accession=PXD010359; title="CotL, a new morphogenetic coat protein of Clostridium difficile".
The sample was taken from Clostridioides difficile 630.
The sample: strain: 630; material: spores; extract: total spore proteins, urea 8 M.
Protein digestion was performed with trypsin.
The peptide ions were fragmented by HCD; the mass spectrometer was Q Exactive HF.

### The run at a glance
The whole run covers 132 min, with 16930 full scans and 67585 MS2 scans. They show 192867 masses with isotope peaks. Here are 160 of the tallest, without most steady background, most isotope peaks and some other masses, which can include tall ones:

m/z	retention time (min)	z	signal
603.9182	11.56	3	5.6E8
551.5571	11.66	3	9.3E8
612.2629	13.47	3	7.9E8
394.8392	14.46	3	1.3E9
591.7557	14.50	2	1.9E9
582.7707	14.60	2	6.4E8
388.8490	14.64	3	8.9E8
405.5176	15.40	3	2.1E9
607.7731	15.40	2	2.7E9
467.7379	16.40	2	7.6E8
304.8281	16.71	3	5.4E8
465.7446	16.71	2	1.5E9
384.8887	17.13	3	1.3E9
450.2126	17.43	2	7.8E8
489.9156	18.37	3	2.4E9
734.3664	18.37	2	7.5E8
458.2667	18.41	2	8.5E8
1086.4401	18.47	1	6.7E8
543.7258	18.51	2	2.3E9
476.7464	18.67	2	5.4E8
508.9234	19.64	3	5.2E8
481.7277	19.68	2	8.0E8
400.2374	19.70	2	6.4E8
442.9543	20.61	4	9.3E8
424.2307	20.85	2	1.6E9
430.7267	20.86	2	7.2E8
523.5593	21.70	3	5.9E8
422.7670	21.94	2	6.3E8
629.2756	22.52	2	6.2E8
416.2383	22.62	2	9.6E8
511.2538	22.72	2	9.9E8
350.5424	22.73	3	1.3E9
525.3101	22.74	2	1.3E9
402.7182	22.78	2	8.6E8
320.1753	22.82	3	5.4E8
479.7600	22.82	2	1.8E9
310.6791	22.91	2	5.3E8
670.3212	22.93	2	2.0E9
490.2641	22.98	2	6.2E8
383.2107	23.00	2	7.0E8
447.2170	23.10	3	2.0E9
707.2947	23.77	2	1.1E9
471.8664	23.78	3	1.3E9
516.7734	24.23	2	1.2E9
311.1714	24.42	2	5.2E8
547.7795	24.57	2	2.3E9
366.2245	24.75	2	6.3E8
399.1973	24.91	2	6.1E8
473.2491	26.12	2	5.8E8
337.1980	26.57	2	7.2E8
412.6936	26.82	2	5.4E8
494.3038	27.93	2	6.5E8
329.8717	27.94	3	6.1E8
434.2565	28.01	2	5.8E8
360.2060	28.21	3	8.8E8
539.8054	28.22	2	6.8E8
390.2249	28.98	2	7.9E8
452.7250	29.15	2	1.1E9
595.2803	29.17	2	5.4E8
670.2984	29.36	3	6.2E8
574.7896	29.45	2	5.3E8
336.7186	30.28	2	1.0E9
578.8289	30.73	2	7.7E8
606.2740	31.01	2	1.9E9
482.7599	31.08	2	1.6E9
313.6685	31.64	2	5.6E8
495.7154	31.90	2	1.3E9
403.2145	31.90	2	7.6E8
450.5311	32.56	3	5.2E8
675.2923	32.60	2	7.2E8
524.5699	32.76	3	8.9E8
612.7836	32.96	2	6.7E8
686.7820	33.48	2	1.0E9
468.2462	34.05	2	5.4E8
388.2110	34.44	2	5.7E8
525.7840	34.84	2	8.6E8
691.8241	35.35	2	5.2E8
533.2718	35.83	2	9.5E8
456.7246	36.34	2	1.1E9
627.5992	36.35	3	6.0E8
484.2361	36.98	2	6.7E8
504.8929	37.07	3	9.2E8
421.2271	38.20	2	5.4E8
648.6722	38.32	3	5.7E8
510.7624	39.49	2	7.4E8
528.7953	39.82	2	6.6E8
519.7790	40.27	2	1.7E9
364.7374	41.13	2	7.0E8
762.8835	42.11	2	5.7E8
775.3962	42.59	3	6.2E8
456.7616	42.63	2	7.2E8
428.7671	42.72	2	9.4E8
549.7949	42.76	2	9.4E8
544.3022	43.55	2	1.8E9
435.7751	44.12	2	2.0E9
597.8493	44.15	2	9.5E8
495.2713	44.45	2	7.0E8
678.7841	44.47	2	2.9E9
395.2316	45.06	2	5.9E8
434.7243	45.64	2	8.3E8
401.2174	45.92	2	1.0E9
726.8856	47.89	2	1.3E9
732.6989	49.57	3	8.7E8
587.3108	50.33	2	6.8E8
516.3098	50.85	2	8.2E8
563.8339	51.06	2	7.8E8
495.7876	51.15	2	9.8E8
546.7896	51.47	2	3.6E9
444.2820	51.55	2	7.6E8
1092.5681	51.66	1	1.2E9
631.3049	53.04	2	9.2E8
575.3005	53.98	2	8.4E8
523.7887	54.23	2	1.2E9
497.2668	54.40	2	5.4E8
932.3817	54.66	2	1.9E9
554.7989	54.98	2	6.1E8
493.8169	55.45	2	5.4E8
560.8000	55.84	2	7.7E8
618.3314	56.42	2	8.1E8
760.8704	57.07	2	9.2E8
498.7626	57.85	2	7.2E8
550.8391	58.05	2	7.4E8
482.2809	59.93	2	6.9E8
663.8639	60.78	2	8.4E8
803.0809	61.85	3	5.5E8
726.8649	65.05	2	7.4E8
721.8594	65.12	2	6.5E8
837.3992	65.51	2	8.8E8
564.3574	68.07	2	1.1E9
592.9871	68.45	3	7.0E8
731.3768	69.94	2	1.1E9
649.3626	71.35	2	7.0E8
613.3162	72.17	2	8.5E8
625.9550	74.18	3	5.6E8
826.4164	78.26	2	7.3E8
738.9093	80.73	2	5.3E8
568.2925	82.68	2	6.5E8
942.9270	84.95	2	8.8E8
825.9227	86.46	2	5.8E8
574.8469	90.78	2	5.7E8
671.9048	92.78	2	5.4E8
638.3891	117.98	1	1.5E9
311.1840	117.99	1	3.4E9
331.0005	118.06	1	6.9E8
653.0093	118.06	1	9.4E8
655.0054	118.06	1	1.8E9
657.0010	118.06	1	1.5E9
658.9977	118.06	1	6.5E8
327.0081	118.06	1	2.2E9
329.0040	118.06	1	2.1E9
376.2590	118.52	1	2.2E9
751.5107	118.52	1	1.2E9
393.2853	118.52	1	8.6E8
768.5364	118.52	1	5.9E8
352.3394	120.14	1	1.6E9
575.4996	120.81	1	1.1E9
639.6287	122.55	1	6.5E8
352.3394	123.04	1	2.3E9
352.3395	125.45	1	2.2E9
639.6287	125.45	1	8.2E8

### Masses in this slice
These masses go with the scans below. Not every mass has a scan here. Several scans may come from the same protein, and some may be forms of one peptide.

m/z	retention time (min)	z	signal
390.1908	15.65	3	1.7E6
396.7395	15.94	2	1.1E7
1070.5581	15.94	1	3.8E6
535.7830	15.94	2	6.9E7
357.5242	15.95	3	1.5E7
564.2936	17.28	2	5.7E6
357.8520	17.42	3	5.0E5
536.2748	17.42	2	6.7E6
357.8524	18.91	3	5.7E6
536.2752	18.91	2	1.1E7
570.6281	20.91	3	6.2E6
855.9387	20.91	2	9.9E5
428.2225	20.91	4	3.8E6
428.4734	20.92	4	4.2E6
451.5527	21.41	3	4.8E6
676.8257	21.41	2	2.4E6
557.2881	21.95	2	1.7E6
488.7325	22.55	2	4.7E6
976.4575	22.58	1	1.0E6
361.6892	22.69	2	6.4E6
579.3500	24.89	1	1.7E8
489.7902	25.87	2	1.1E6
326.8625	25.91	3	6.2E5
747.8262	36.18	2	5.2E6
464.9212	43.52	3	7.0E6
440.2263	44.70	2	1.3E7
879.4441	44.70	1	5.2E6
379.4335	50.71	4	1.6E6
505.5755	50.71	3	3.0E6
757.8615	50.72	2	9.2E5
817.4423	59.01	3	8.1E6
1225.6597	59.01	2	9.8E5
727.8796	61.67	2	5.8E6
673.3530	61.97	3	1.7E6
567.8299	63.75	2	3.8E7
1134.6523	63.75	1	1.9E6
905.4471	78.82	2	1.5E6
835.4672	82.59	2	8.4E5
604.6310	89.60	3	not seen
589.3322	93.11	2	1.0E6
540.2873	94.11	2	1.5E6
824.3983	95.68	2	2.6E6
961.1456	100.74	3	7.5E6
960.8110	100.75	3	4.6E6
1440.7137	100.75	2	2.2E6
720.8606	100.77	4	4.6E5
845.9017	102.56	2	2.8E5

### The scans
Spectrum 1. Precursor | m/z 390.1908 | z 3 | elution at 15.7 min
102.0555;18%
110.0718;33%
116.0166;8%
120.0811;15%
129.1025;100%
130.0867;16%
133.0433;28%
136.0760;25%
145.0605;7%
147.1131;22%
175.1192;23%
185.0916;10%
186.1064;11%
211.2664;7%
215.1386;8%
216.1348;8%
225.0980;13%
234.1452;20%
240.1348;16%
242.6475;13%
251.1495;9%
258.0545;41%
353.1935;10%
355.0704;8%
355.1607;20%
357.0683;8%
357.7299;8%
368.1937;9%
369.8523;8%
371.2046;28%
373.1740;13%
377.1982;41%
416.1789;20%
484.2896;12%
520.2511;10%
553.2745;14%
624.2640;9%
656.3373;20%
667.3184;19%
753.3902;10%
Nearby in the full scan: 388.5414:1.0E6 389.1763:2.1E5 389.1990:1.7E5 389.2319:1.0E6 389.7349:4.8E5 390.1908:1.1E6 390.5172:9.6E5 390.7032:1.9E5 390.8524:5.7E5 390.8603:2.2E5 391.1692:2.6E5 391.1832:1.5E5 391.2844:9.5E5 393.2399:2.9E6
Annotated peaks:
Imm-E 102.06
Imm-H 110.07
y1-H2O 129.10
y1-NH3 130.09
a1 145.06
y1 147.11
y3++ 186.11
y2-H2O 216.13
y2 234.15
y4++ 242.65
y3-H2O 353.19
y7-H2O++ 368.19
y3 371.20
y7++ 377.20
b3 416.18
y4 484.29
internal PGDIH 520.25
y6 656.34
y7 753.39
Possible peptides:
1. [+43.0058]-EKDPGDIHSK	70%
Protein: UDP-N-acetylmuramate--L-alanine ligase (murC, Q181B7), if the peptide is right

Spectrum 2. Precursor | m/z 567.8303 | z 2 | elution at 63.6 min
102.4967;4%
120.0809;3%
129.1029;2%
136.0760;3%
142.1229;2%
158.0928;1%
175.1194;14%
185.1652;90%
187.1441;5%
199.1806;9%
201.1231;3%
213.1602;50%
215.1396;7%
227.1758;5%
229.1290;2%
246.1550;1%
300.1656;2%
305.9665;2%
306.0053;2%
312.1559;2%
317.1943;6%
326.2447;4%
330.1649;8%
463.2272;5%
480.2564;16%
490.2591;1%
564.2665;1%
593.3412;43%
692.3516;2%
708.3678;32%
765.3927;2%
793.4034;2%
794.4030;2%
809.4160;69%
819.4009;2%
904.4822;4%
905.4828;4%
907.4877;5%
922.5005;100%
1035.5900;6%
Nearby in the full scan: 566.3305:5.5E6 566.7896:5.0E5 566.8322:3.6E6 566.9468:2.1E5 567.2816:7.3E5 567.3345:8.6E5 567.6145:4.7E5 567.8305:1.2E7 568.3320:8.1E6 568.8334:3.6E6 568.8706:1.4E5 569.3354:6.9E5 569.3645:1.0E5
Annotated peaks:
Imm-Y 136.08
y1-NH3 158.09
y1 175.12
a2 185.17
internal IT-CO 187.14
internal II-CO 199.18
b2 213.16
internal IT 215.14
internal II 227.18
y2-NH3 229.13
y2 246.16
y3-NH3 300.17
internal ITD-H2O 312.16
y3 317.19
b3 326.24
internal ITD 330.16
y4-NH3 463.23
y4 480.26
y5 593.34
y6 708.37
y7 809.42
y8-H2O 904.48
y8-H2O isotope 905.48
y8 922.50
y9 1035.59
Possible peptides:
1. VIITDIYAAR	99%
Protein: UDP-N-acetylmuramate--L-alanine ligase (murC, Q181B7)

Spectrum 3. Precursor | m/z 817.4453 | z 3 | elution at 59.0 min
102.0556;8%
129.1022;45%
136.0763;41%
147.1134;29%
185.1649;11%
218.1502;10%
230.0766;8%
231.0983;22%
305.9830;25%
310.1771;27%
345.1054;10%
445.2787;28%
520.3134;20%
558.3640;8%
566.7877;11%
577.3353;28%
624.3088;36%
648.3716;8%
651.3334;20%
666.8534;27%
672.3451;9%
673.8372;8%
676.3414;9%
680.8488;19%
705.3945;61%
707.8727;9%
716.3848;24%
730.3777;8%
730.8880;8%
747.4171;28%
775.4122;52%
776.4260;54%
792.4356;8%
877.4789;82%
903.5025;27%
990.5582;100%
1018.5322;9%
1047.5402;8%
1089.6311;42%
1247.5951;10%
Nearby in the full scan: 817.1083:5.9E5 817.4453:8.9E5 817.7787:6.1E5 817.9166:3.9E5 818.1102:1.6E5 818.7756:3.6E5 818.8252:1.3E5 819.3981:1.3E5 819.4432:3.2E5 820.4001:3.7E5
Annotated peaks:
Imm-E 102.06
y1-H2O 129.10
Imm-Y 136.08
y1 147.11
internal DN 230.08
y2 310.18
internal DND 345.11
y4 520.31
b9++ 566.79
y5 577.34
b10++ 624.31
y6 648.37
b11-NH3++ 672.35
b5 676.34
b11++ 680.85
y7 705.39
y14-NH3++ 707.87
y14++ 716.38
b12++ 730.38
a6 747.42
b6 775.41
y8 776.43
y9 877.48
b7 903.50
y10 990.56
b8 1018.53
y11 1089.63
b10 1247.60
Possible peptides:
1. YLRENVKDNDLVITAGAGPIYK at M+1	99%
Protein: UDP-N-acetylmuramate--L-alanine ligase (murC, Q181B7)

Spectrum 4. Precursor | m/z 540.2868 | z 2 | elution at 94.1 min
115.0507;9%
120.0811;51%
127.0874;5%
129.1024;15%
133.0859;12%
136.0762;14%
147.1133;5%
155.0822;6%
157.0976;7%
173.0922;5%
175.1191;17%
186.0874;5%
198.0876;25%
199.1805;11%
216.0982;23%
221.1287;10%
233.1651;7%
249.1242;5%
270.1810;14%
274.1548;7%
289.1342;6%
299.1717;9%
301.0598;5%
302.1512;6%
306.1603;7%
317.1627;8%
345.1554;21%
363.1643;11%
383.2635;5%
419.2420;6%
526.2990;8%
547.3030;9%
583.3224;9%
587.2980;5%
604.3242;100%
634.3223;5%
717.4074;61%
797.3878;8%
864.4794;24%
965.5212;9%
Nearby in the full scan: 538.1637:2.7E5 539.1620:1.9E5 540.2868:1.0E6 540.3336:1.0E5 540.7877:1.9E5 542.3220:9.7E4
Annotated peaks:
b1 115.05
Imm-F 120.08
y1 175.12
internal GQ 186.09
b2-H2O 198.09
b2 216.10
internal TF-CO 221.13
internal TF 249.12
y4++ 274.15
y2-NH3 289.13
internal LGQ 299.17
y2 306.16
b3-H2O 345.16
b3 363.16
y3 419.24
y4 547.30
y5-NH3 587.30
y5 604.32
y6 717.41
y7 864.48
y8 965.52
Possible peptides:
1. [+43.0058]-ATFLGQIMR	85%
Protein: UDP-N-acetylmuramate--L-alanine ligase (murC, Q181B7)

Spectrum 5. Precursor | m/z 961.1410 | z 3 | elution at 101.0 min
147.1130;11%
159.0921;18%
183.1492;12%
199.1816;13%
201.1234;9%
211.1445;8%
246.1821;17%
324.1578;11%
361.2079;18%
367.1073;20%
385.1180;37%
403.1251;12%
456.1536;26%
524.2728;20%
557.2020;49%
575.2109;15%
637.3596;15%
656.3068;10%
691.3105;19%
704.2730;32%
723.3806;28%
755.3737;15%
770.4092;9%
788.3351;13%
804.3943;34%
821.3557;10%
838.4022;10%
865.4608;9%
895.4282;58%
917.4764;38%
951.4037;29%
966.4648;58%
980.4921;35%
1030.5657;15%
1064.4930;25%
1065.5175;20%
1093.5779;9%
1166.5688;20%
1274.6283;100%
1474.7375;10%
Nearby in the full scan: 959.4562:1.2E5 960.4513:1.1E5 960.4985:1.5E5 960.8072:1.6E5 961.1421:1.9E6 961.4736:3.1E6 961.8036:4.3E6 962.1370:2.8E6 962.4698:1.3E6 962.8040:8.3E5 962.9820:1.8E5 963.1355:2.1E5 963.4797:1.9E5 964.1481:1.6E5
Annotated peaks:
y1 147.11
a2 199.18
y2 246.18
internal PPE 324.16
y3 361.21
y4 524.27
y5 637.36
internal PPEGYF 691.31
b7 770.41
y7 865.46
b8 917.48
y8 980.49
b9 1030.57
y9 1093.58
Possible peptides:
1. LLPPEGYFIIN[+0.9840]GDDENIDDILYDVK	65%
2. LLPPEGYFIINGDDEN[+0.9840]IDDILYDVK	15%
3. LLPPEGYFIINGDDENIDDILYDVK at M+1	10%
The extra dalton could be deamidation or an isotope peak.
Protein: UDP-N-acetylmuramate--L-alanine ligase (murC, Q181B7)

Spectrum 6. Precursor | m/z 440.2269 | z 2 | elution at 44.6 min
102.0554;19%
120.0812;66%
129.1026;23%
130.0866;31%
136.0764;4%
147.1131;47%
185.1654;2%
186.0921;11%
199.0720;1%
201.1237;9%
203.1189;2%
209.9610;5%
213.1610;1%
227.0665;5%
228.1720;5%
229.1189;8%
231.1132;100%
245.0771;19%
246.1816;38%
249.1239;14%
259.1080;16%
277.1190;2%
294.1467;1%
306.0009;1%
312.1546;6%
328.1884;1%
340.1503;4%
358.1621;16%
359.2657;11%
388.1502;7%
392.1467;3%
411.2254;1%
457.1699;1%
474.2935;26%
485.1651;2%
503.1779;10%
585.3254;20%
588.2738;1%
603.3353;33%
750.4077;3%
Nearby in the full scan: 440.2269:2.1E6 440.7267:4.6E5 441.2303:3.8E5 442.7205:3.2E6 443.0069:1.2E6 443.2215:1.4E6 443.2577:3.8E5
Annotated peaks:
a1 102.06
Imm-F 120.08
y1-H2O 129.10
y1-NH3 130.09
y1 147.11
internal IV-CO 185.17
internal DI-CO 201.12
internal IV 213.16
internal ED-H2O 227.07
y2-H2O 228.17
internal DI 229.12
internal ED 245.08
y2 246.18
a2 249.12
b2-H2O 259.11
b2 277.12
internal DIV 328.19
internal EDI-H2O 340.15
internal EDI 358.16
y3 359.27
b3-H2O 388.15
internal FED 392.15
y4 474.29
b4-H2O 503.18
y5-H2O 585.33
y5 603.34
y6 750.41
Possible peptides:
1. EFEDIVK	99%
Protein: UDP-N-acetylmuramate--L-alanine ligase (murC, Q181B7)

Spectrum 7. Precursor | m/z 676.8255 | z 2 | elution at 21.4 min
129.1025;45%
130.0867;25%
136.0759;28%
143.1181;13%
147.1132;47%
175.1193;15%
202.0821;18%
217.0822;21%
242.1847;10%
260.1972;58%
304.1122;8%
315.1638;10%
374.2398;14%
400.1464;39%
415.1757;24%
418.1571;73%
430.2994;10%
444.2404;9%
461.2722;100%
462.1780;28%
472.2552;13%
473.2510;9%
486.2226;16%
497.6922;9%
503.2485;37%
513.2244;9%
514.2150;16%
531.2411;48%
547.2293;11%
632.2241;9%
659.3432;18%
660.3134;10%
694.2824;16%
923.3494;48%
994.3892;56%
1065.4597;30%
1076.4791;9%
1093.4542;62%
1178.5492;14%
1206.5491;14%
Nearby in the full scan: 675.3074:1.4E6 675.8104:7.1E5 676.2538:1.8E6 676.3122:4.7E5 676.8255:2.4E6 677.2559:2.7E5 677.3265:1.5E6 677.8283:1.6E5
Annotated peaks:
y1-H2O 129.10
y1-NH3 130.09
Imm-Y 136.08
y1 147.11
y2-H2O 242.18
y2 260.20
y4 430.30
b8++ 462.18
b9++ 497.69
b10++ 547.23
b6 694.28
b8 923.35
b9 994.39
a10 1065.46
b10 1093.45
a11 1178.55
b11 1206.55
Possible peptides:
1. YGRDSDNDAVIK	90%
Protein: UDP-N-acetylmuramate--L-alanine ligase (murC, Q181B7)

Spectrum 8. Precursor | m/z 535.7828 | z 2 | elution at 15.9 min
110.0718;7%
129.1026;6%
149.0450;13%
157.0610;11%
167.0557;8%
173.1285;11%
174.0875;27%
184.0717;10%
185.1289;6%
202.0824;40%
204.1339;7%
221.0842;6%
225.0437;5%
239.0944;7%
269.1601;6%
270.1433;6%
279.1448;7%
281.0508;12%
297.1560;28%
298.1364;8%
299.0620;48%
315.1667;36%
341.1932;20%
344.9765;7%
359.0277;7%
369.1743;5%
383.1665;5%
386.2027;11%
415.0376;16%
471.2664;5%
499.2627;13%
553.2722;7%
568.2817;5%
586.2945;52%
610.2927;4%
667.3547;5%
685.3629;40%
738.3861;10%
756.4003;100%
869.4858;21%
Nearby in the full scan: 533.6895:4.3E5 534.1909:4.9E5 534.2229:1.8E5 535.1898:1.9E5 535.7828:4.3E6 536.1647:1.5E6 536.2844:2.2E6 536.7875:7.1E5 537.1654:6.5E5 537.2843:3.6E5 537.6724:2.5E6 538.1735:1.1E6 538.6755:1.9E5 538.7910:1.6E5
Annotated peaks:
Imm-H 110.07
y1-H2O 129.10
a2 174.09
b2-H2O 184.07
internal IA 185.13
b2 202.08
y2 204.13
b3-H2O 297.16
b3-NH3 298.14
b3 315.17
y3 341.19
b4-NH3 369.17
internal SGTH 383.17
b4 386.20
y5 499.26
y6-H2O 568.28
y6 586.29
y7-H2O 667.35
y7 685.36
y8-H2O 738.39
y8 756.40
y9 869.49
Possible peptides:
1. NSIAVSGTHGK	99%
Protein: UDP-N-acetylmuramate--L-alanine ligase (murC, Q181B7)

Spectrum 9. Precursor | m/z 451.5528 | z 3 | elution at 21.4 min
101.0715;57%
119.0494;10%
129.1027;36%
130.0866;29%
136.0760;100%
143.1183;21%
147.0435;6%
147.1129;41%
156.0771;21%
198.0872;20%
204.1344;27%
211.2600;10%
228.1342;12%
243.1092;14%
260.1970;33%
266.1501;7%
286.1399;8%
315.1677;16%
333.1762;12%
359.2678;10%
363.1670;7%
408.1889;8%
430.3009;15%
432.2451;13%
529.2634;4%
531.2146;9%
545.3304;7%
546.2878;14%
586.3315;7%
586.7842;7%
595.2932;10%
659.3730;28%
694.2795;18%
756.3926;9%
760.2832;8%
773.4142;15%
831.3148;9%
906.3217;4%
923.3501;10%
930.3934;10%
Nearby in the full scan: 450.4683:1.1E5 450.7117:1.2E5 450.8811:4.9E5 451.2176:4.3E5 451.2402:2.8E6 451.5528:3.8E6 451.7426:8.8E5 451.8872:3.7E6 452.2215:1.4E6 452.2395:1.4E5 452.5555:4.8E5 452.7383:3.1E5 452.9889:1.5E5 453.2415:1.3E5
The same neutral mass as scan 7, at another charge and at about the same time. Recurring here: scan 7's b6, b8, y1, y2 and y4.
Annotated peaks:
y1-H2O 129.10
y1-NH3 130.09
Imm-Y 136.08
y1 147.11
y2 260.20
internal DAV 286.14
y3 359.27
y4 430.30
y5 545.33
y11-NH3++ 586.78
y11++ 595.29
y6 659.37
b6 694.28
y7-H2O 756.39
b8-NH3 906.32
b8 923.35
Possible peptides:
1. YGRDSDNDAVIK	99%
Protein: UDP-N-acetylmuramate--L-alanine ligase (murC, Q181B7)

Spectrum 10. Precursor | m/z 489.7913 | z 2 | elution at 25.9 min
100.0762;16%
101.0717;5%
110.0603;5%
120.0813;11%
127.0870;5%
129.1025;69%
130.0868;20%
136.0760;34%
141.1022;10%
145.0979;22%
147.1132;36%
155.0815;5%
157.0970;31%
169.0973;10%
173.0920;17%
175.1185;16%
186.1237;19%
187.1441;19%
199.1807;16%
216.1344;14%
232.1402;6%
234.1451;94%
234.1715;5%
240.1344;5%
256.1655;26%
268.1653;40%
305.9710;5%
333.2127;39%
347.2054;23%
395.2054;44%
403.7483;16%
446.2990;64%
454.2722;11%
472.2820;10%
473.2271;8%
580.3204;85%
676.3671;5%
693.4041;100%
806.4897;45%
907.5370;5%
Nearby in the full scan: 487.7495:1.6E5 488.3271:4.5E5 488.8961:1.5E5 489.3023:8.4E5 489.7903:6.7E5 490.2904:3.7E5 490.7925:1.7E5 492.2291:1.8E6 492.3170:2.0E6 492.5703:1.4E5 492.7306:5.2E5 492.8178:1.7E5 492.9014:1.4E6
Annotated peaks:
Imm-Y 136.08
a2 145.10
b2-H2O 155.08
b2 173.09
y1 175.12
y2 232.14
b3-H2O 268.17
y5++ 347.21
y3 395.21
y6++ 403.75
y7++ 454.27
y4 580.32
y5 693.40
y6 806.49
y7 907.54
Possible peptides:
1. ATIIK[+57.0215]YGR	90%
Protein: UDP-N-acetylmuramate--L-alanine ligase (murC, Q181B7)

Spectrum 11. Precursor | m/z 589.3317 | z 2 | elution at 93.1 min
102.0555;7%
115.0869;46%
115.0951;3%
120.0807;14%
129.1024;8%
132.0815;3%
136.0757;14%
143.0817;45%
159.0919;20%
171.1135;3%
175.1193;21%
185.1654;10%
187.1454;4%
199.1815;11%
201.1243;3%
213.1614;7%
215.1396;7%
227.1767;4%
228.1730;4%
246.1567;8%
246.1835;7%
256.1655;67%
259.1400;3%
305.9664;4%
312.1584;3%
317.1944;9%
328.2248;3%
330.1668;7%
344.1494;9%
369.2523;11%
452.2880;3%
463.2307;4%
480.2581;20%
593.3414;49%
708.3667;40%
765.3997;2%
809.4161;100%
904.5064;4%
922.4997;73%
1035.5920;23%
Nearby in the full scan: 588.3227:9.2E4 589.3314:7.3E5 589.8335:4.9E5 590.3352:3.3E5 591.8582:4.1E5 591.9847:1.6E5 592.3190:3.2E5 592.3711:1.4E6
Compared with scan 2, the neutral mass is about 43.00 Da heavier. Recurring here: scan 2's y2, y3, y4, y5, y6, y7, y8 and y9. Moved by the same mass: that scan's b2 to 256.17, b3 to 369.25.
Annotated peaks:
a1 115.09
Imm-Y 136.08
b1 143.08
y1 175.12
internal IT-CO 187.15
internal II-CO 199.18
internal IT 215.14
internal II 227.18
a2 228.17
y2 246.16
b2 256.17
internal ITD-H2O 312.16
y3 317.19
internal IIT 328.22
internal ITD 330.17
b3 369.25
b4-H2O 452.29
y4-NH3 463.23
y4 480.26
y5 593.34
y6 708.37
y7 809.42
y8 922.50
y9 1035.59
Possible peptides:
1. [+43.0058]-VIITDIYAAR	90%
Protein: UDP-N-acetylmuramate--L-alanine ligase (murC, Q181B7)

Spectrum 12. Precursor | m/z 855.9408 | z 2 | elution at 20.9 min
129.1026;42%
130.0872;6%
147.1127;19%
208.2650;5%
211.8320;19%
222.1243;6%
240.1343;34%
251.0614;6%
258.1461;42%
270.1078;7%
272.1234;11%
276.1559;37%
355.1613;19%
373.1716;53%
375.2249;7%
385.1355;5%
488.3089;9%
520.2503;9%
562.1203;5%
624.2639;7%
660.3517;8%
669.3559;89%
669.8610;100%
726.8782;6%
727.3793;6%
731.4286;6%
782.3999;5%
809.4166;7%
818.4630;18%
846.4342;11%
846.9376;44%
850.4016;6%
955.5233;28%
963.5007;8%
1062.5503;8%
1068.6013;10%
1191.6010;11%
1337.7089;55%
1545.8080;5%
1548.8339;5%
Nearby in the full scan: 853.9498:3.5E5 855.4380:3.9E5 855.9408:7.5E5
Annotated peaks:
y1-H2O 129.10
y1-NH3 130.09
y1 147.11
b2-H2O 240.13
b2 258.15
internal DPG 270.11
y2 276.16
b3-H2O 355.16
b3 373.17
y3 375.22
internal DPGD 385.14
y4 488.31
internal PGDIH 520.25
b6-H2O 624.26
y12-H2O++ 660.35
y12++ 669.36
y12++ isotope 669.86
y13++ 726.88
y13++ isotope 727.38
y6 731.43
b14++ 782.40
y7 818.46
parent-H2O++ 846.43
parent-NH3++ 846.94
y8 955.52
y9 1068.60
y12 1337.71
Possible peptides:
1. EKDPGDIHSKDLVEK at M+1	99%
Protein: UDP-N-acetylmuramate--L-alanine ligase (murC, Q181B7)

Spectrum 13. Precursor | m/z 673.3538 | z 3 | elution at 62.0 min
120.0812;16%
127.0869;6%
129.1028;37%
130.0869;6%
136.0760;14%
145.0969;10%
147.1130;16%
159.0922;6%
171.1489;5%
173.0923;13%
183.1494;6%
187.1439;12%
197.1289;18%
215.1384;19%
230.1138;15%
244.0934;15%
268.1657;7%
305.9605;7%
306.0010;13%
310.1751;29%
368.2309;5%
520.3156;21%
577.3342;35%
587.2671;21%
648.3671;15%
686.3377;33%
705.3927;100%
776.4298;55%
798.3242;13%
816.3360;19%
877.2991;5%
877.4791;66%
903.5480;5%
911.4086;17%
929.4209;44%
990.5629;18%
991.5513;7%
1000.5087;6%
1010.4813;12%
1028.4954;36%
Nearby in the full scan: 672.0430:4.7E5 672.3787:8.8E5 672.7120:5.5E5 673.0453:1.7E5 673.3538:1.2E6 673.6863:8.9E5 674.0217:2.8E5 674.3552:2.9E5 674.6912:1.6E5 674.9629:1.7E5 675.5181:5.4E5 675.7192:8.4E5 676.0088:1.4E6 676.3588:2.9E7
Annotated peaks:
y1-H2O 129.10
y1-NH3 130.09
Imm-Y 136.08
internal TA-CO 145.10
y1 147.11
internal TA 173.09
internal IT-CO 187.14
internal IT-H2O 197.13
internal IT 215.14
internal TAG 230.11
b2 244.09
internal GPI 268.17
y2 310.18
y4 520.32
y5 577.33
y6 648.37
y7 705.39
y8 776.43
b7-H2O 798.32
b7 816.34
y9 877.48
b8-H2O 911.41
b8 929.42
y10 990.56
b9-H2O 1010.48
b9 1028.50
Possible peptides:
1. ENVKDN[+0.9840]DLVITAGAGPIYK	60%
2. EN[+0.9840]VKDNDLVITAGAGPIYK	25%
Localization is not certain.
Protein: UDP-N-acetylmuramate--L-alanine ligase (murC, Q181B7)

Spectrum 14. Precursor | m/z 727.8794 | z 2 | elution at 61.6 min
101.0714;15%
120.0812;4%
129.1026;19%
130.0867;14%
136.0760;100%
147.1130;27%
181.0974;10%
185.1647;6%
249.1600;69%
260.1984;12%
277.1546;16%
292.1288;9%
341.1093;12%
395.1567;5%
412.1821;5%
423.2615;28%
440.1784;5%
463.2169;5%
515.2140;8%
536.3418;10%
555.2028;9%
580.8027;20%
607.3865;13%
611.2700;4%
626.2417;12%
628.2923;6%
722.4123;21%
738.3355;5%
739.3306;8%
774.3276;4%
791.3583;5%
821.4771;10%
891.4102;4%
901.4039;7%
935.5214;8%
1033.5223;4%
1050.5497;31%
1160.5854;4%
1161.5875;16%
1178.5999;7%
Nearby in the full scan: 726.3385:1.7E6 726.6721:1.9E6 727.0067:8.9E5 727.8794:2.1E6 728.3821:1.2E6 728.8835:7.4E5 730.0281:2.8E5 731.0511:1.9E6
Annotated peaks:
Imm-Q 101.07
y1-H2O 129.10
y1-NH3 130.09
Imm-Y 136.08
y1 147.11
a2 249.16
y2 260.20
b2 277.15
internal YQ 292.13
y3 423.26
internal DAIY 463.22
y4 536.34
y10-H2O++ 580.80
y5 607.39
y6 722.41
y7 821.48
b8-H2O 901.40
y8 935.52
y9-NH3 1033.52
y9 1050.55
y10-H2O 1160.59
y10-NH3 1161.59
y10 1178.60
Possible peptides:
1. LYQN[+0.9840]NVDAIYIK	95%
Protein: UDP-N-acetylmuramate--L-alanine ligase (murC, Q181B7)

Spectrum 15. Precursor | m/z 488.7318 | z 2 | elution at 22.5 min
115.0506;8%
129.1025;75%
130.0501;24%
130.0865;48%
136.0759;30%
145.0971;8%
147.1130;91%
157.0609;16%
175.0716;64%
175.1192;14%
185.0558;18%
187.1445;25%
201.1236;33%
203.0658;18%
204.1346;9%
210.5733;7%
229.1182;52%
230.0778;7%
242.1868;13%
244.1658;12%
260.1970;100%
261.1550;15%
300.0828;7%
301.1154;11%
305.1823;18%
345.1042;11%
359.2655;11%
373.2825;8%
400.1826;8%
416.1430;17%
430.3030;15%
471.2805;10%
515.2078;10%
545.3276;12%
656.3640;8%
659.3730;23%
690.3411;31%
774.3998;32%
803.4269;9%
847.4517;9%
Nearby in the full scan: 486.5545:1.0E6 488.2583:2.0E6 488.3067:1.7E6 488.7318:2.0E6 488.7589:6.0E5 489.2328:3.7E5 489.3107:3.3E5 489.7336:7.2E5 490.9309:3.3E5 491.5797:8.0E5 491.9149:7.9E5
Compared with scan 7, this peptide measures about 376.19 Da lighter. The peaks in common include that scan's y1, y2 and y4.
Annotated peaks:
y1-H2O 129.10
y1-NH3 130.09
y1 147.11
a2 175.07
b2-H2O 185.06
b2 203.07
internal DN 230.08
y2-H2O 242.19
y2 260.20
b3-H2O 300.08
internal NDA 301.12
internal DND 345.10
y3 359.27
internal NDAV 400.18
internal DNDA 416.14
y4 430.30
y5 545.33
y6 659.37
y7 774.40
Possible peptides:
1. DSDNDAVIK	99%
Protein: UDP-N-acetylmuramate--L-alanine ligase (murC, Q181B7)

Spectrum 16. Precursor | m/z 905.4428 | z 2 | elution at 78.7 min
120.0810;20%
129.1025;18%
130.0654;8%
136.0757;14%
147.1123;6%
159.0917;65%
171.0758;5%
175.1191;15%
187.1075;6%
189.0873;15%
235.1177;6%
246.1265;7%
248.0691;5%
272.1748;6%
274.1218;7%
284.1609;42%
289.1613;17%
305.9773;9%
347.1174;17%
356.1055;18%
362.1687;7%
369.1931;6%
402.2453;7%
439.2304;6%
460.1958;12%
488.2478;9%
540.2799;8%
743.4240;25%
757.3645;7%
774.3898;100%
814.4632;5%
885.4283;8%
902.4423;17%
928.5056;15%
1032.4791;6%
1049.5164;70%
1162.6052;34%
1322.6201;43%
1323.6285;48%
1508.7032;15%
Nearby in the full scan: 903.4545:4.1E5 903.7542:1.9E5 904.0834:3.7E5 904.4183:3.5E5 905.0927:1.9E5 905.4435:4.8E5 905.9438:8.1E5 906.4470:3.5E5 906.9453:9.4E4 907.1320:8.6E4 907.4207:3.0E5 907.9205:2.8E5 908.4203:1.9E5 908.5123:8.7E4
Annotated peaks:
Imm-F 120.08
Imm-Y 136.08
Imm-W 159.09
b2-H2O 171.08
y1 175.12
b2 189.09
internal PH 235.12
internal C[+57.0215]I-CO 246.13
internal C[+57.0215]I 274.12
b3-H2O 284.16
internal WC[+57.0215] 347.12
y3 439.23
b4 488.25
y4 540.28
y6-NH3 757.36
y6 774.39
y7-NH3 885.43
y7 902.44
y8-NH3 1032.48
y8 1049.52
y9 1162.61
y10 1322.62
y10 isotope 1323.63
y11 1508.70
Possible peptides:
1. STLWC[+57.0215]IFQPHTYTR	99%
Protein: UDP-N-acetylmuramate--L-alanine ligase (murC, Q181B7)

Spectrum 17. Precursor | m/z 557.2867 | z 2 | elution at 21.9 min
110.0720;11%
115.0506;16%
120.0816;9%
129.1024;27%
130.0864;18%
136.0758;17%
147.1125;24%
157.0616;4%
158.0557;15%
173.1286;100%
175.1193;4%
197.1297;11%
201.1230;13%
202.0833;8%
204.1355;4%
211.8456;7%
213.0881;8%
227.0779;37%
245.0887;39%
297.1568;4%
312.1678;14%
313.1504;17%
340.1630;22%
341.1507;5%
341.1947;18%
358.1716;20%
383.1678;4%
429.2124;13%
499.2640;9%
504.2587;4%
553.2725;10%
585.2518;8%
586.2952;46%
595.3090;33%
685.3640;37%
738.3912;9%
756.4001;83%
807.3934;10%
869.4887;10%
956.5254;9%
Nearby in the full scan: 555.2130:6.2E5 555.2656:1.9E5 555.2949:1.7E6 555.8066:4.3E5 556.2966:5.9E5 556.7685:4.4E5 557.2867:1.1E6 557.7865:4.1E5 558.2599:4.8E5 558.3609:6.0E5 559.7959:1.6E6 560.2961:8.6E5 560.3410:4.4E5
Relative to scan 8, this peptide measures about 43.01 Da heavier. The peaks in common include scan 8's y2, y3, y5, y6, y7, y8 and y9. Shifted by that mass: scan 8's b2 to 245.09, b3 to 358.17, b4 to 429.21.
Annotated peaks:
Imm-H 110.07
y1-H2O 129.10
y1-NH3 130.09
y1 147.11
b1 158.06
internal SI-CO 173.13
internal SI 201.12
y2 204.14
b2-H2O 227.08
b2 245.09
b3-H2O 340.16
b3-NH3 341.15
y3 341.19
b3 358.17
internal SGTH 383.17
b4 429.21
y5 499.26
y6 586.30
y7 685.36
y8-H2O 738.39
y8 756.40
y9 869.49
y10 956.53
Possible peptides:
1. [+43.0058]-NSIAVSGTHGK	90%
Protein: UDP-N-acetylmuramate--L-alanine ligase (murC, Q181B7)

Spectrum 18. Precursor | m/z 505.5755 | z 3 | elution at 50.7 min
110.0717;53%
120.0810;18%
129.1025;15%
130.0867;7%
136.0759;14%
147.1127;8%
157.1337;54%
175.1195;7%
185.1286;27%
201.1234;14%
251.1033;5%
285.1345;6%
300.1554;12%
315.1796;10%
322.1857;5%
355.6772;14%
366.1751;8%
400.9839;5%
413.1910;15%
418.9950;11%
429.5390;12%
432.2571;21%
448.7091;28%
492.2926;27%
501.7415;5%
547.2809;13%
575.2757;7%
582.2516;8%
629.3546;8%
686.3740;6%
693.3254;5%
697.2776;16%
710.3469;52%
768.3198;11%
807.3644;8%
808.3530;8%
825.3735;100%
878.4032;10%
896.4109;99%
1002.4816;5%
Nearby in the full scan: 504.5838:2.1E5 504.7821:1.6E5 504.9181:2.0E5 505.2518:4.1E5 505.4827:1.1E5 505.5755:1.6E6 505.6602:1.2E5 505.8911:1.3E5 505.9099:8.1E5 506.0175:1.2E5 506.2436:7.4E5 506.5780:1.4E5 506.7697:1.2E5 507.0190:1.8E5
Annotated peaks:
Imm-H 110.07
Imm-F 120.08
y1 175.12
a2 201.12
y5++ 315.18
y2 322.19
b3 366.18
y11+++ 429.54
y4 492.29
y9++ 501.74
y10++ 575.28
y5 629.35
y6 686.37
y9 1002.48
Possible peptides:
1. DIHFDNSGHGIFR	99%
Protein: UDP-N-acetylmuramate--L-alanine ligase (murC, Q181B7)

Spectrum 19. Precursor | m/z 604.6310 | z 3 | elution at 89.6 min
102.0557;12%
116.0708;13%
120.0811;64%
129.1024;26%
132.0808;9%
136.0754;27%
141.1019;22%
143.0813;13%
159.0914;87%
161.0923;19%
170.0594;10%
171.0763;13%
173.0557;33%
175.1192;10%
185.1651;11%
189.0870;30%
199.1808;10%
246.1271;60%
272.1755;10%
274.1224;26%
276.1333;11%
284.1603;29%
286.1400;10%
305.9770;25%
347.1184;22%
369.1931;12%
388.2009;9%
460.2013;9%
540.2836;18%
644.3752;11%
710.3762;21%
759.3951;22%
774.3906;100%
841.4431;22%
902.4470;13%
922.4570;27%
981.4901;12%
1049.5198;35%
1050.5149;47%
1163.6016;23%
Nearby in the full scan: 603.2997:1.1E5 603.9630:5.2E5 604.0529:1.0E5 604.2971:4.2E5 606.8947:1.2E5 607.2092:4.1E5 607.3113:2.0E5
Annotated peaks:
Imm-F 120.08
Imm-Y 136.08
Imm-W 159.09
a2 161.09
b2-H2O 171.08
y1 175.12
b2 189.09
internal C[+57.0215]I-CO 246.13
internal C[+57.0215]I 274.12
internal FQ 276.13
b3-H2O 284.16
internal WC[+57.0215] 347.12
internal LWC[+57.0215] 460.20
y4 540.28
y6 774.39
y7 902.45
y8 1049.52
y8 isotope 1050.51
Possible peptides:
1. STLWC[+57.0215]IFQPHTYTR at M+2	90%
Protein: UDP-N-acetylmuramate--L-alanine ligase (murC, Q181B7)

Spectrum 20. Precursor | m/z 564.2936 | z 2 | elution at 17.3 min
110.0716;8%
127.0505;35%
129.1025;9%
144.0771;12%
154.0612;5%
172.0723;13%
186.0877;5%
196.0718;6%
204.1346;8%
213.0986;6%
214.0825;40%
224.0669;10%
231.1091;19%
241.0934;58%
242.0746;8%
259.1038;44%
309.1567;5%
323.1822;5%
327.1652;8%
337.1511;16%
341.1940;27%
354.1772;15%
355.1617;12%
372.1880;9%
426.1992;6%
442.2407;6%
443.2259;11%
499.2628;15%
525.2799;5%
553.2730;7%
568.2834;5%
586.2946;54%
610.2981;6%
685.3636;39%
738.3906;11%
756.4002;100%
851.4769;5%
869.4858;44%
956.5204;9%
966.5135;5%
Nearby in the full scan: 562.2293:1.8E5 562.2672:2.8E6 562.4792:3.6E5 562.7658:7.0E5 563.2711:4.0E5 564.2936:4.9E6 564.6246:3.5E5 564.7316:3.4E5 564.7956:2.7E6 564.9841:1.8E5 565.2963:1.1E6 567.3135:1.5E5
Relative to scan 8, this peptide measures about 57.02 Da heavier. The peaks in common include that scan's y2, y3, y5, y6, y7, y8 and y9. Shifted by that mass: that scan's b2 to 259.10, b3 to 372.19, b4 to 443.23.
Annotated peaks:
Imm-H 110.07
y1-H2O 129.10
a1 144.08
b1 172.07
y2 204.13
a2 231.11
b2-H2O 241.09
b2-NH3 242.07
b2 259.10
y3-H2O 323.18
y3 341.19
b3-H2O 354.18
b3-NH3 355.16
b3 372.19
b4-NH3 426.20
y4 442.24
b4 443.23
y5 499.26
y6-H2O 568.28
y6 586.29
y7 685.36
y8-H2O 738.39
y8 756.40
y9-H2O 851.48
y9 869.49
y10 956.52
Possible peptides:
1. [+57.0215]-NSIAVSGTHGK	85%
Protein: UDP-N-acetylmuramate--L-alanine ligase (murC, Q181B7)

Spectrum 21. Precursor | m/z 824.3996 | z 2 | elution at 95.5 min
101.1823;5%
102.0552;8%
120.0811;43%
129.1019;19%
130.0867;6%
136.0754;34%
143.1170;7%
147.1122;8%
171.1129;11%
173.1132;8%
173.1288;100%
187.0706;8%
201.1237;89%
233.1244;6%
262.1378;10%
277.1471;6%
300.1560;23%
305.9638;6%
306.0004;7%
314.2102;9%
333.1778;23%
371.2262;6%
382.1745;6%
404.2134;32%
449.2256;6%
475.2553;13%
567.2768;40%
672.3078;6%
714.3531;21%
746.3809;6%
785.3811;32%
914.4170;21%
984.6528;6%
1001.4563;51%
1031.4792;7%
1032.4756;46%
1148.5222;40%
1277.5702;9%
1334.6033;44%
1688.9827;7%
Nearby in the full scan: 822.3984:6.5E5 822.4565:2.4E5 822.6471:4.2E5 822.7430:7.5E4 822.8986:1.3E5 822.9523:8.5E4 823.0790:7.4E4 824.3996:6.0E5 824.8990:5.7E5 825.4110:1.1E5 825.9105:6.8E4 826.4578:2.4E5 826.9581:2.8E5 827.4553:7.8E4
Annotated peaks:
Imm-E 102.06
Imm-F 120.08
y1-H2O 129.10
y1-NH3 130.09
Imm-Y 136.08
internal LG-CO 143.12
y1 147.11
internal LG 171.11
a2 173.13
internal GE 187.07
b2 201.12
y2 262.14
internal LGE 300.16
b3 314.21
y3 333.18
b4 371.23
internal AFY 382.17
y4 404.21
y5 567.28
y6 714.35
y7 785.38
y8 914.42
y9 1001.46
y10 1148.52
y11 1277.57
y12 1334.60
Possible peptides:
1. SLLGEFSEAFYAADK	99%
Protein: UDP-N-acetylmuramate--L-alanine ligase (murC, Q181B7)

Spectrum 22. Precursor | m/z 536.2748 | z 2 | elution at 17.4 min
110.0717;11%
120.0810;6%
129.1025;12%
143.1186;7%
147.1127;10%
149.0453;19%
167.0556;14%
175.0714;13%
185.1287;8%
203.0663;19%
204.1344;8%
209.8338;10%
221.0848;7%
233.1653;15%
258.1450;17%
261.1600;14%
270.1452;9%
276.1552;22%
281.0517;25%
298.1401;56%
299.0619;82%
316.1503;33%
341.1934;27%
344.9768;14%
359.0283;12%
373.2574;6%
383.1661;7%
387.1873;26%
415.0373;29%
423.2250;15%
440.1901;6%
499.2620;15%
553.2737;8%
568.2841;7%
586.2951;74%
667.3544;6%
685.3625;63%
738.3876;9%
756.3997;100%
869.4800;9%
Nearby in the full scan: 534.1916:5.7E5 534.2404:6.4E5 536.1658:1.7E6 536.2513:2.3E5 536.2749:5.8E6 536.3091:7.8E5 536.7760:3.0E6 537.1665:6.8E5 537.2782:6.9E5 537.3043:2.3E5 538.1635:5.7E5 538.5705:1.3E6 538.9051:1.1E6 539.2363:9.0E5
Against scan 8, this peptide measures about 0.98 Da heavier. Shared peaks include scan 8's y2, y3, y5, y6, y7, y8 and y9. Shifted by that mass: scan 8's b2 to 203.07, b3 to 316.15, b4 to 387.19.
Annotated peaks:
Imm-H 110.07
y1-H2O 129.10
y1 147.11
a2 175.07
internal IA 185.13
b2 203.07
y2 204.13
internal AVS 258.15
b3-H2O 298.14
b3 316.15
y3 341.19
internal SGTH 383.17
b4 387.19
y5 499.26
y6-H2O 568.28
y6 586.30
y7-H2O 667.35
y7 685.36
y8-H2O 738.39
y8 756.40
y9 869.48
Possible peptides:
1. N[+0.9840]SIAVSGTHGK	98%
Protein: UDP-N-acetylmuramate--L-alanine ligase (murC, Q181B7)

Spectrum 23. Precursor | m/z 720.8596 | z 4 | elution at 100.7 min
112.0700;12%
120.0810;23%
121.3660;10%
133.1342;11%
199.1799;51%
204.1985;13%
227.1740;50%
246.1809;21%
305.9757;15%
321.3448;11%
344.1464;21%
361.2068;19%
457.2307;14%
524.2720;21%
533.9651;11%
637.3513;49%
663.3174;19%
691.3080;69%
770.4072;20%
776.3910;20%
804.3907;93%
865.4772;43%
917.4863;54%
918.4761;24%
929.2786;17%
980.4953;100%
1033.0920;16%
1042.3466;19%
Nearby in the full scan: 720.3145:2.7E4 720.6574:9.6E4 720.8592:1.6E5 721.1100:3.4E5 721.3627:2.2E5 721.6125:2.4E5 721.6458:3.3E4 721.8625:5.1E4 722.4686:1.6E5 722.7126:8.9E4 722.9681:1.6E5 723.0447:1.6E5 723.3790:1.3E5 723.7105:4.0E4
Annotated peaks:
Imm-F 120.08
a2 199.18
b2 227.17
y2 246.18
internal IDD 344.15
y3 361.21
internal IDDI 457.23
y4 524.27
y5 637.35
internal PPEGYF 691.31
b7 770.41
y7 865.48
b8 917.49
y8 980.50
Possible peptides:
1. LLPPEGYFIINGDDENIDDILYDVK	90%
Protein: UDP-N-acetylmuramate--L-alanine ligase (murC, Q181B7)

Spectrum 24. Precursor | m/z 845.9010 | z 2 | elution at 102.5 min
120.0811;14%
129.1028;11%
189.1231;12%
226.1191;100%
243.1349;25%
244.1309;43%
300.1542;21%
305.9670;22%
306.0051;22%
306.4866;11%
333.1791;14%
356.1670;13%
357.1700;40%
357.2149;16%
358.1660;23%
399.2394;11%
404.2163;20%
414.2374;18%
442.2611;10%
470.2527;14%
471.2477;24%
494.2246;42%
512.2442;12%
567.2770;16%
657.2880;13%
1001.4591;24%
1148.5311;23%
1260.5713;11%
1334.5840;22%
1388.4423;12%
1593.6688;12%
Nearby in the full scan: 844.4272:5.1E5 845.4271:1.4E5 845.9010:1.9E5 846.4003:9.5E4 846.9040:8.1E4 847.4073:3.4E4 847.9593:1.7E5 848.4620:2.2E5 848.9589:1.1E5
Compared with scan 21, this peptide measures about 43.00 Da heavier. Recurring here: that scan's y3, y4, y5, y9, y10 and y12. Shifted by that mass: scan 21's b2 to 244.13, b3 to 357.21, b4 to 414.24.
Annotated peaks:
Imm-F 120.08
y1-H2O 129.10
b2-H2O 226.12
b2 244.13
internal LGE 300.15
y3 333.18
b3 357.21
y4 404.22
b4 414.24
y5 567.28
y9 1001.46
y10 1148.53
y12 1334.58
Possible peptides:
1. [+43.0058]-SLLGEFSEAFYAADK	90%
Protein: UDP-N-acetylmuramate--L-alanine ligase (murC, Q181B7)

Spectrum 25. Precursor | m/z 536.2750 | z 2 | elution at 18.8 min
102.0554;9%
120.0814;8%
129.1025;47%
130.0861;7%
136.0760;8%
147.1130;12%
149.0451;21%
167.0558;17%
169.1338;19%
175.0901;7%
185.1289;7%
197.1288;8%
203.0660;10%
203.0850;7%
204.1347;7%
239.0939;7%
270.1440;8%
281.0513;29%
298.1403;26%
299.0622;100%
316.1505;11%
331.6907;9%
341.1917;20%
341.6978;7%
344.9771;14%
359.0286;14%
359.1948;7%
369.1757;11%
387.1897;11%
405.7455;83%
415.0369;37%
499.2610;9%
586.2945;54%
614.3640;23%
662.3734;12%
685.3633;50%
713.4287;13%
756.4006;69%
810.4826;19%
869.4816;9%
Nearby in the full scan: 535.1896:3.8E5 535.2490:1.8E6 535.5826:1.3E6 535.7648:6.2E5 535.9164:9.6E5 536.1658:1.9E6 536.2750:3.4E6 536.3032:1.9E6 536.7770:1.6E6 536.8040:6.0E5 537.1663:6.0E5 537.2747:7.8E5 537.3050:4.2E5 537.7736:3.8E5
The same precursor as scan 22. Shared peaks include that scan's y1, y2, y3, y5, y6, y7, y8 and y9.
Annotated peaks:
y1-H2O 129.10
y1-NH3 130.09
y1 147.11
b2 203.07
y2 204.13
b3-H2O 298.14
b3 316.15
y3 341.19
a4 359.19
b4-H2O 369.18
b4 387.19
y5 499.26
y6 586.29
y7 685.36
y8 756.40
y9 869.48
Possible peptides:
1. N[+0.9840]SIAVSGTHGK	98%
Protein: UDP-N-acetylmuramate--L-alanine ligase (murC, Q181B7)

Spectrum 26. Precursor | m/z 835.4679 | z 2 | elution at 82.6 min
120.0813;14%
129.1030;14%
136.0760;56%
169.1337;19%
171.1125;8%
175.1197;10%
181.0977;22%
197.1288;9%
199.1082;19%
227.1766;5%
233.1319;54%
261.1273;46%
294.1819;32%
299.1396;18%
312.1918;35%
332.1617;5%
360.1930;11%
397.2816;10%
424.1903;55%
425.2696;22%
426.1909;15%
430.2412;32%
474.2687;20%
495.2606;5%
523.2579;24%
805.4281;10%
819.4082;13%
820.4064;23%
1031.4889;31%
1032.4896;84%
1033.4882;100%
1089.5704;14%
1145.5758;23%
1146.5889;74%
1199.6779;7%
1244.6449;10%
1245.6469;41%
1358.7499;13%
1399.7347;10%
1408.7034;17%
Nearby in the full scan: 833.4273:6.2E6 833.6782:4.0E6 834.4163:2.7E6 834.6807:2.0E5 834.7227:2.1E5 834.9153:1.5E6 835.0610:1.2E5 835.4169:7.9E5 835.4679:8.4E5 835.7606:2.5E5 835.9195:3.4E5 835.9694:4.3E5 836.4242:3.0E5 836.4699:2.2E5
Annotated peaks:
y1-H2O 129.10
a2 171.11
b2-H2O 181.10
b2 199.11
b3-H2O 294.18
b3 312.19
internal LSM 332.16
a4 397.28
b4 425.27
y5 474.27
y8 805.43
y11 1089.57
y12 1146.59
y13 1245.65
y14 1358.75
Possible peptides:
1. PTILVGGNLSMIGGNVK	90%
Protein: UDP-N-acetylmuramate--L-alanine ligase (murC, Q181B7)

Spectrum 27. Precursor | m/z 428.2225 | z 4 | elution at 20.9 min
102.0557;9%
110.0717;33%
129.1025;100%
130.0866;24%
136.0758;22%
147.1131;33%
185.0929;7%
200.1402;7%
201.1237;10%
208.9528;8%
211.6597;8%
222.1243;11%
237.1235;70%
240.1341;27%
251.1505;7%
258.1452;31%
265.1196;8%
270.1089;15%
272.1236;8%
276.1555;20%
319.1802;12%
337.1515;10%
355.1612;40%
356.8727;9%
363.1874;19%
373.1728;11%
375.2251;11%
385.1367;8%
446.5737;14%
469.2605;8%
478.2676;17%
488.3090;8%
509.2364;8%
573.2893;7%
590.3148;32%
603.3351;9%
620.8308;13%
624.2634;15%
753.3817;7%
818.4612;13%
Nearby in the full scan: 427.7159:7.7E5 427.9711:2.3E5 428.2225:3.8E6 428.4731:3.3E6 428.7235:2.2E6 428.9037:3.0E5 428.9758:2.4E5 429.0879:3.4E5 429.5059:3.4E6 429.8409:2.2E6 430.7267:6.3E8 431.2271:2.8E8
Annotated peaks:
a1 102.06
Imm-H 110.07
y1-H2O 129.10
y1-NH3 130.09
y1 147.11
b2-H2O 240.13
internal IH 251.15
b2 258.15
internal DPG 270.11
y2 276.16
y8+++ 319.18
b3-H2O 355.16
y9+++ 356.87
b3 373.17
y3 375.23
internal DPGD 385.14
y12+++ 446.57
y8-H2O++ 469.26
y8++ 478.27
y4 488.31
b5-H2O 509.24
y5 603.34
y11++ 620.83
b6-H2O 624.26
y7 818.46
Possible peptides:
1. EKDPGDIHSKDLVEK	99%
Protein: UDP-N-acetylmuramate--L-alanine ligase (murC, Q181B7)

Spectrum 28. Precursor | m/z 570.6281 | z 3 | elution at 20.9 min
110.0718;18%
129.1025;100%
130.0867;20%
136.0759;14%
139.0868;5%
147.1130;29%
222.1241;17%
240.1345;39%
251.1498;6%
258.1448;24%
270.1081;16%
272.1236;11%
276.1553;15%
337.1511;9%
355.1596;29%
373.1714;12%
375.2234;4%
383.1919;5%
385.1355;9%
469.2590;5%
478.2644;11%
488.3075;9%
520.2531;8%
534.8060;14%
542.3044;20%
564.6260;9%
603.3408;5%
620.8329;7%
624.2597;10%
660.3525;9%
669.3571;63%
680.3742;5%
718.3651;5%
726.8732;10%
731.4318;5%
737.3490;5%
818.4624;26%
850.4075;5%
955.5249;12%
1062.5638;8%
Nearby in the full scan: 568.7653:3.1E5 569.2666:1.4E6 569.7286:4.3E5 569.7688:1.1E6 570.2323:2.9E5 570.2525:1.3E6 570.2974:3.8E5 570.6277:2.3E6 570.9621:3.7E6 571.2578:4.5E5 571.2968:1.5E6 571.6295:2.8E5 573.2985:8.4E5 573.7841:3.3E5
The same neutral mass as scan 27, at another charge and at about the same time. The peaks in common include scan 27's y1, y2, y3, y4, y5, y7, y8++ and y11++.
Annotated peaks:
Imm-H 110.07
y1-H2O 129.10
y1-NH3 130.09
y1 147.11
b2-H2O 240.13
internal IH 251.15
b2 258.14
internal DPG 270.11
y2 276.16
b3-H2O 355.16
b3 373.17
y3 375.22
internal PGDI 383.19
internal DPGD 385.14
y8-H2O++ 469.26
y8++ 478.26
y4 488.31
internal PGDIH 520.25
y9++ 534.81
parent-H2O+++ 564.63
y5 603.34
y11++ 620.83
b6-H2O 624.26
y12-H2O++ 660.35
y12++ 669.36
y13-NH3++ 718.37
y13++ 726.87
y6 731.43
b7-H2O 737.35
y7 818.46
y8 955.52
Possible peptides:
1. EKDPGDIHSKDLVEK	99%
Protein: UDP-N-acetylmuramate--L-alanine ligase (murC, Q181B7)

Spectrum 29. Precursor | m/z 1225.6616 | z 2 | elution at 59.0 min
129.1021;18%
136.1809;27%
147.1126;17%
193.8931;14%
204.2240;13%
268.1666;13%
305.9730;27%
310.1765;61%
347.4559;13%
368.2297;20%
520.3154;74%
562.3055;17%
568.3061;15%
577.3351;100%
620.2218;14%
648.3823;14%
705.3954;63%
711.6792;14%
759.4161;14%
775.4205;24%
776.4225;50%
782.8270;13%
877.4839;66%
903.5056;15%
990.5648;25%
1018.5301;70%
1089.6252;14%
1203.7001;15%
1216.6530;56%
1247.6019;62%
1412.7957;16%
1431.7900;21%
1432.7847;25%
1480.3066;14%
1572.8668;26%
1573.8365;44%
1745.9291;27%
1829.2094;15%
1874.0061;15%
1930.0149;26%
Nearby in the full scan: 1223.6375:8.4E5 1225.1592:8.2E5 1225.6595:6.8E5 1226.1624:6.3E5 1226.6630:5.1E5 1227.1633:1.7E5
Annotated peaks:
y1-H2O 129.10
y1 147.11
internal GPI 268.17
y2 310.18
y4 520.32
b4 562.31
y5 577.34
y6 648.38
y7 705.40
y8-NH3 759.42
b6 775.42
y8 776.42
y9 877.48
b7 903.51
y10 990.56
b8 1018.53
y11 1089.63
parent-NH3++ 1216.65
b10 1247.60
y14 1431.79
y14 isotope 1432.78
b13 1572.87
b18 1930.01
Possible peptides:
1. YLRENVKDNDLVITAGAGPIYK at M+1	99%
Protein: UDP-N-acetylmuramate--L-alanine ligase (murC, Q181B7)

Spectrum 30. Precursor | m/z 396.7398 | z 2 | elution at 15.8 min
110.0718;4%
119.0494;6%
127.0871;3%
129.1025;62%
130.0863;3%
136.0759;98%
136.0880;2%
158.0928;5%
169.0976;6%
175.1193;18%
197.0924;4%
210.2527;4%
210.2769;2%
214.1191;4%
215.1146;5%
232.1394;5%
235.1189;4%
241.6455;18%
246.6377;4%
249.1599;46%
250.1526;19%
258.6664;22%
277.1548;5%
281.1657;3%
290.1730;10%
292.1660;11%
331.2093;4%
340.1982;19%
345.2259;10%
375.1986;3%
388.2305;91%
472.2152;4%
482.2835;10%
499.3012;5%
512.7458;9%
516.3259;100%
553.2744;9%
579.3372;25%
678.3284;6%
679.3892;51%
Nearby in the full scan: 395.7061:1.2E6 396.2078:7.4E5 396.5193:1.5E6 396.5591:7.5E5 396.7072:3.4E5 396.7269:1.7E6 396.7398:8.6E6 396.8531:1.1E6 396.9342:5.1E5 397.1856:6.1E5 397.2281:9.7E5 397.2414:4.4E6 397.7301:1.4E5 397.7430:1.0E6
Annotated peaks:
Imm-Y 136.08
y1-NH3 158.09
y1 175.12
internal GVG 214.12
y2-NH3 215.11
y2 232.14
a2 249.16
y5-NH3++ 250.15
y5++ 258.67
b2 277.15
internal YK 292.17
y3 331.21
y6++ 340.20
y4 388.23
y5-NH3 499.30
y5 516.33
y6 679.39
Possible peptides:
1. IYKGVGR	99%
Protein: UDP-N-acetylmuramate--L-alanine ligase (murC, Q181B7)

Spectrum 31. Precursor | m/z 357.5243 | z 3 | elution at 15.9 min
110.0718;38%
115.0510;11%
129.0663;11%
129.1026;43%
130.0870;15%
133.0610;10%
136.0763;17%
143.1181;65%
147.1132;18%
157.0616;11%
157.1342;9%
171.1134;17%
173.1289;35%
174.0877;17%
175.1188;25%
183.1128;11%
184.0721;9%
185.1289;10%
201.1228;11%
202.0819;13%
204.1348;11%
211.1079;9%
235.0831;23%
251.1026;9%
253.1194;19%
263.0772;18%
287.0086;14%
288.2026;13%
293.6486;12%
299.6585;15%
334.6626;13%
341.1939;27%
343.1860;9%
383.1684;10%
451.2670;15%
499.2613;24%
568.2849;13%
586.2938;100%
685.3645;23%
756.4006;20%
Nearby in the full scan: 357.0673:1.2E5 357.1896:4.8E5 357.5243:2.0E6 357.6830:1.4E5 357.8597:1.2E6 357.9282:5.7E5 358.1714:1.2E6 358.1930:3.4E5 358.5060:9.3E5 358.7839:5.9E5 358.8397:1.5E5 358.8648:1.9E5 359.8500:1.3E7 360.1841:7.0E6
The same neutral mass as scan 8, in a different charge state and at about the same time. The peaks in common include that scan's b2, y2, y3, y5, y6, y7 and y8.
Annotated peaks:
Imm-H 110.07
y1-H2O 129.10
y1-NH3 130.09
internal AV-CO 143.12
y1 147.11
internal IA-CO 157.13
internal AV 171.11
internal SI-CO 173.13
a2 174.09
internal SI-H2O 183.11
b2-H2O 184.07
internal IA 185.13
internal SI 201.12
b2 202.08
y2 204.13
y6++ 293.65
y3 341.19
y7++ 343.19
internal SGTH 383.17
y5 499.26
y6-H2O 568.28
y6 586.29
y7 685.36
y8 756.40
Possible peptides:
1. NSIAVSGTHGK	99%
Protein: UDP-N-acetylmuramate--L-alanine ligase (murC, Q181B7)

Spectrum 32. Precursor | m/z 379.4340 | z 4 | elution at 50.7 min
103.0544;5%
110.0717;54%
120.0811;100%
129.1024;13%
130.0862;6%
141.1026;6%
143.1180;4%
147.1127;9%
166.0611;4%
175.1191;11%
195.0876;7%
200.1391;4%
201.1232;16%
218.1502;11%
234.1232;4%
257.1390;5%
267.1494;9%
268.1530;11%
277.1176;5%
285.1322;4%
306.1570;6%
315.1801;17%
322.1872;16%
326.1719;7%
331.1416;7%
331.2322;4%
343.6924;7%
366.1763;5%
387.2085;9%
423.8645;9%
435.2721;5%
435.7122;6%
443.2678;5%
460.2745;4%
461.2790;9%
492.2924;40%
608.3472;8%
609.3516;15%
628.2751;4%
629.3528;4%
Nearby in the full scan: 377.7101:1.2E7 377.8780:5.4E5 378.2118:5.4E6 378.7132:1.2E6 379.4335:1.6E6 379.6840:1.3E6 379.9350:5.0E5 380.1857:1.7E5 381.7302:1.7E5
Same neutral mass as scan 18, at another charge and at about the same time. Shared peaks include scan 18's b3, y1, y2, y4, y5 and y5++.
Annotated peaks:
Imm-H 110.07
Imm-F 120.08
y1 175.12
internal GH 195.09
a2 201.12
y5++ 315.18
y2 322.19
y6++ 343.69
b3 366.18
y7++ 387.21
y3 435.27
y8-NH3++ 435.71
y4 492.29
b5 628.28
y5 629.35
Possible peptides:
1. DIHFDNSGHGIFR	99%
Protein: UDP-N-acetylmuramate--L-alanine ligase (murC, Q181B7)

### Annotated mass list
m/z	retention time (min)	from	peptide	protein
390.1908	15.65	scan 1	[+43.0058]-EKDPGDIHSK (uncertain)	murC, if the peptide is right
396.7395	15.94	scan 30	IYKGVGR	murC
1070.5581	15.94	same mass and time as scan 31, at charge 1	NSIAVSGTHGK	murC
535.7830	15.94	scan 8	NSIAVSGTHGK	murC
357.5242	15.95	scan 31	NSIAVSGTHGK	murC
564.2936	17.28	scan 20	[+57.0215]-NSIAVSGTHGK	murC
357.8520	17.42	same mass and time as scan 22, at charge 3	N[+0.9840]SIAVSGTHGK	murC
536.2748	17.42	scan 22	N[+0.9840]SIAVSGTHGK	murC
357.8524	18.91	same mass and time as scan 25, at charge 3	N[+0.9840]SIAVSGTHGK	murC
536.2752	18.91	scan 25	N[+0.9840]SIAVSGTHGK	murC
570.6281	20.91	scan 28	EKDPGDIHSKDLVEK	murC
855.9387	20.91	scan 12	EKDPGDIHSKDLVEK at M+1	murC
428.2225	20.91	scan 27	EKDPGDIHSKDLVEK	murC
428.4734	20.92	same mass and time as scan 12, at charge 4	EKDPGDIHSKDLVEK at M+1	murC
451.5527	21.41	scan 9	YGRDSDNDAVIK	murC
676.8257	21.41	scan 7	YGRDSDNDAVIK	murC
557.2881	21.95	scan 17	[+43.0058]-NSIAVSGTHGK	murC
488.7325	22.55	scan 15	DSDNDAVIK	murC
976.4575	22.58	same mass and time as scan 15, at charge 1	DSDNDAVIK	murC
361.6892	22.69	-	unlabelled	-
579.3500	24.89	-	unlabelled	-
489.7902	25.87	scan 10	ATIIK[+57.0215]YGR	murC
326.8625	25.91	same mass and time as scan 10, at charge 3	ATIIK[+57.0215]YGR	murC
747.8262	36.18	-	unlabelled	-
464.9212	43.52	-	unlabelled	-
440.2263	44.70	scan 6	EFEDIVK	murC
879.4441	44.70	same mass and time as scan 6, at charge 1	EFEDIVK	murC
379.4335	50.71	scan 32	DIHFDNSGHGIFR	murC
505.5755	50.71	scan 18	DIHFDNSGHGIFR	murC
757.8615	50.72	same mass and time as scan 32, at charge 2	DIHFDNSGHGIFR	murC
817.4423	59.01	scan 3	YLRENVKDNDLVITAGAGPIYK at M+1	murC
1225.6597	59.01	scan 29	YLRENVKDNDLVITAGAGPIYK at M+1	murC
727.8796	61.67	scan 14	LYQN[+0.9840]NVDAIYIK	murC
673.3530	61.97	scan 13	ENVKDN[+0.9840]DLVITAGAGPIYK (site uncertain)	murC
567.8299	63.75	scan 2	VIITDIYAAR	murC
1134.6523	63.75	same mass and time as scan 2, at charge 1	VIITDIYAAR	murC
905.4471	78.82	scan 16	STLWC[+57.0215]IFQPHTYTR	murC
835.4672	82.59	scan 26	PTILVGGNLSMIGGNVK	murC
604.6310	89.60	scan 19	STLWC[+57.0215]IFQPHTYTR at M+2	murC
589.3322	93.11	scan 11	[+43.0058]-VIITDIYAAR	murC
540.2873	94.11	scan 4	[+43.0058]-ATFLGQIMR	murC
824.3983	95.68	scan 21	SLLGEFSEAFYAADK	murC
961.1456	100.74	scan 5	LLPPEGYFIIN[+0.9840]GDDENIDDILYDVK (uncertain)	murC
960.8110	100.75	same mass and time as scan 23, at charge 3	LLPPEGYFIINGDDENIDDILYDVK	murC
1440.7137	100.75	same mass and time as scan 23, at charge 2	LLPPEGYFIINGDDENIDDILYDVK	murC
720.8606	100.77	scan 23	LLPPEGYFIINGDDENIDDILYDVK	murC
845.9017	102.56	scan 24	[+43.0058]-SLLGEFSEAFYAADK	murC

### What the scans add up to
- Scans 2, 3, 4, 5, 6, 7, 8, 9, 10, 11, 12, 13, 14, 15, 16, 17, 18, 19, 20, 21, 22, 23, 24, 25, 26, 27, 28, 29, 30, 31 and 32: 17 peptides of UDP-N-acetylmuramate--L-alanine ligase (murC, Q181B7). These scans cover residues 91-99, 103-113, 131-147, 202-256, 303-309, 346-359 and 362-442 of its 450 residues. Scan 1 may belong here too.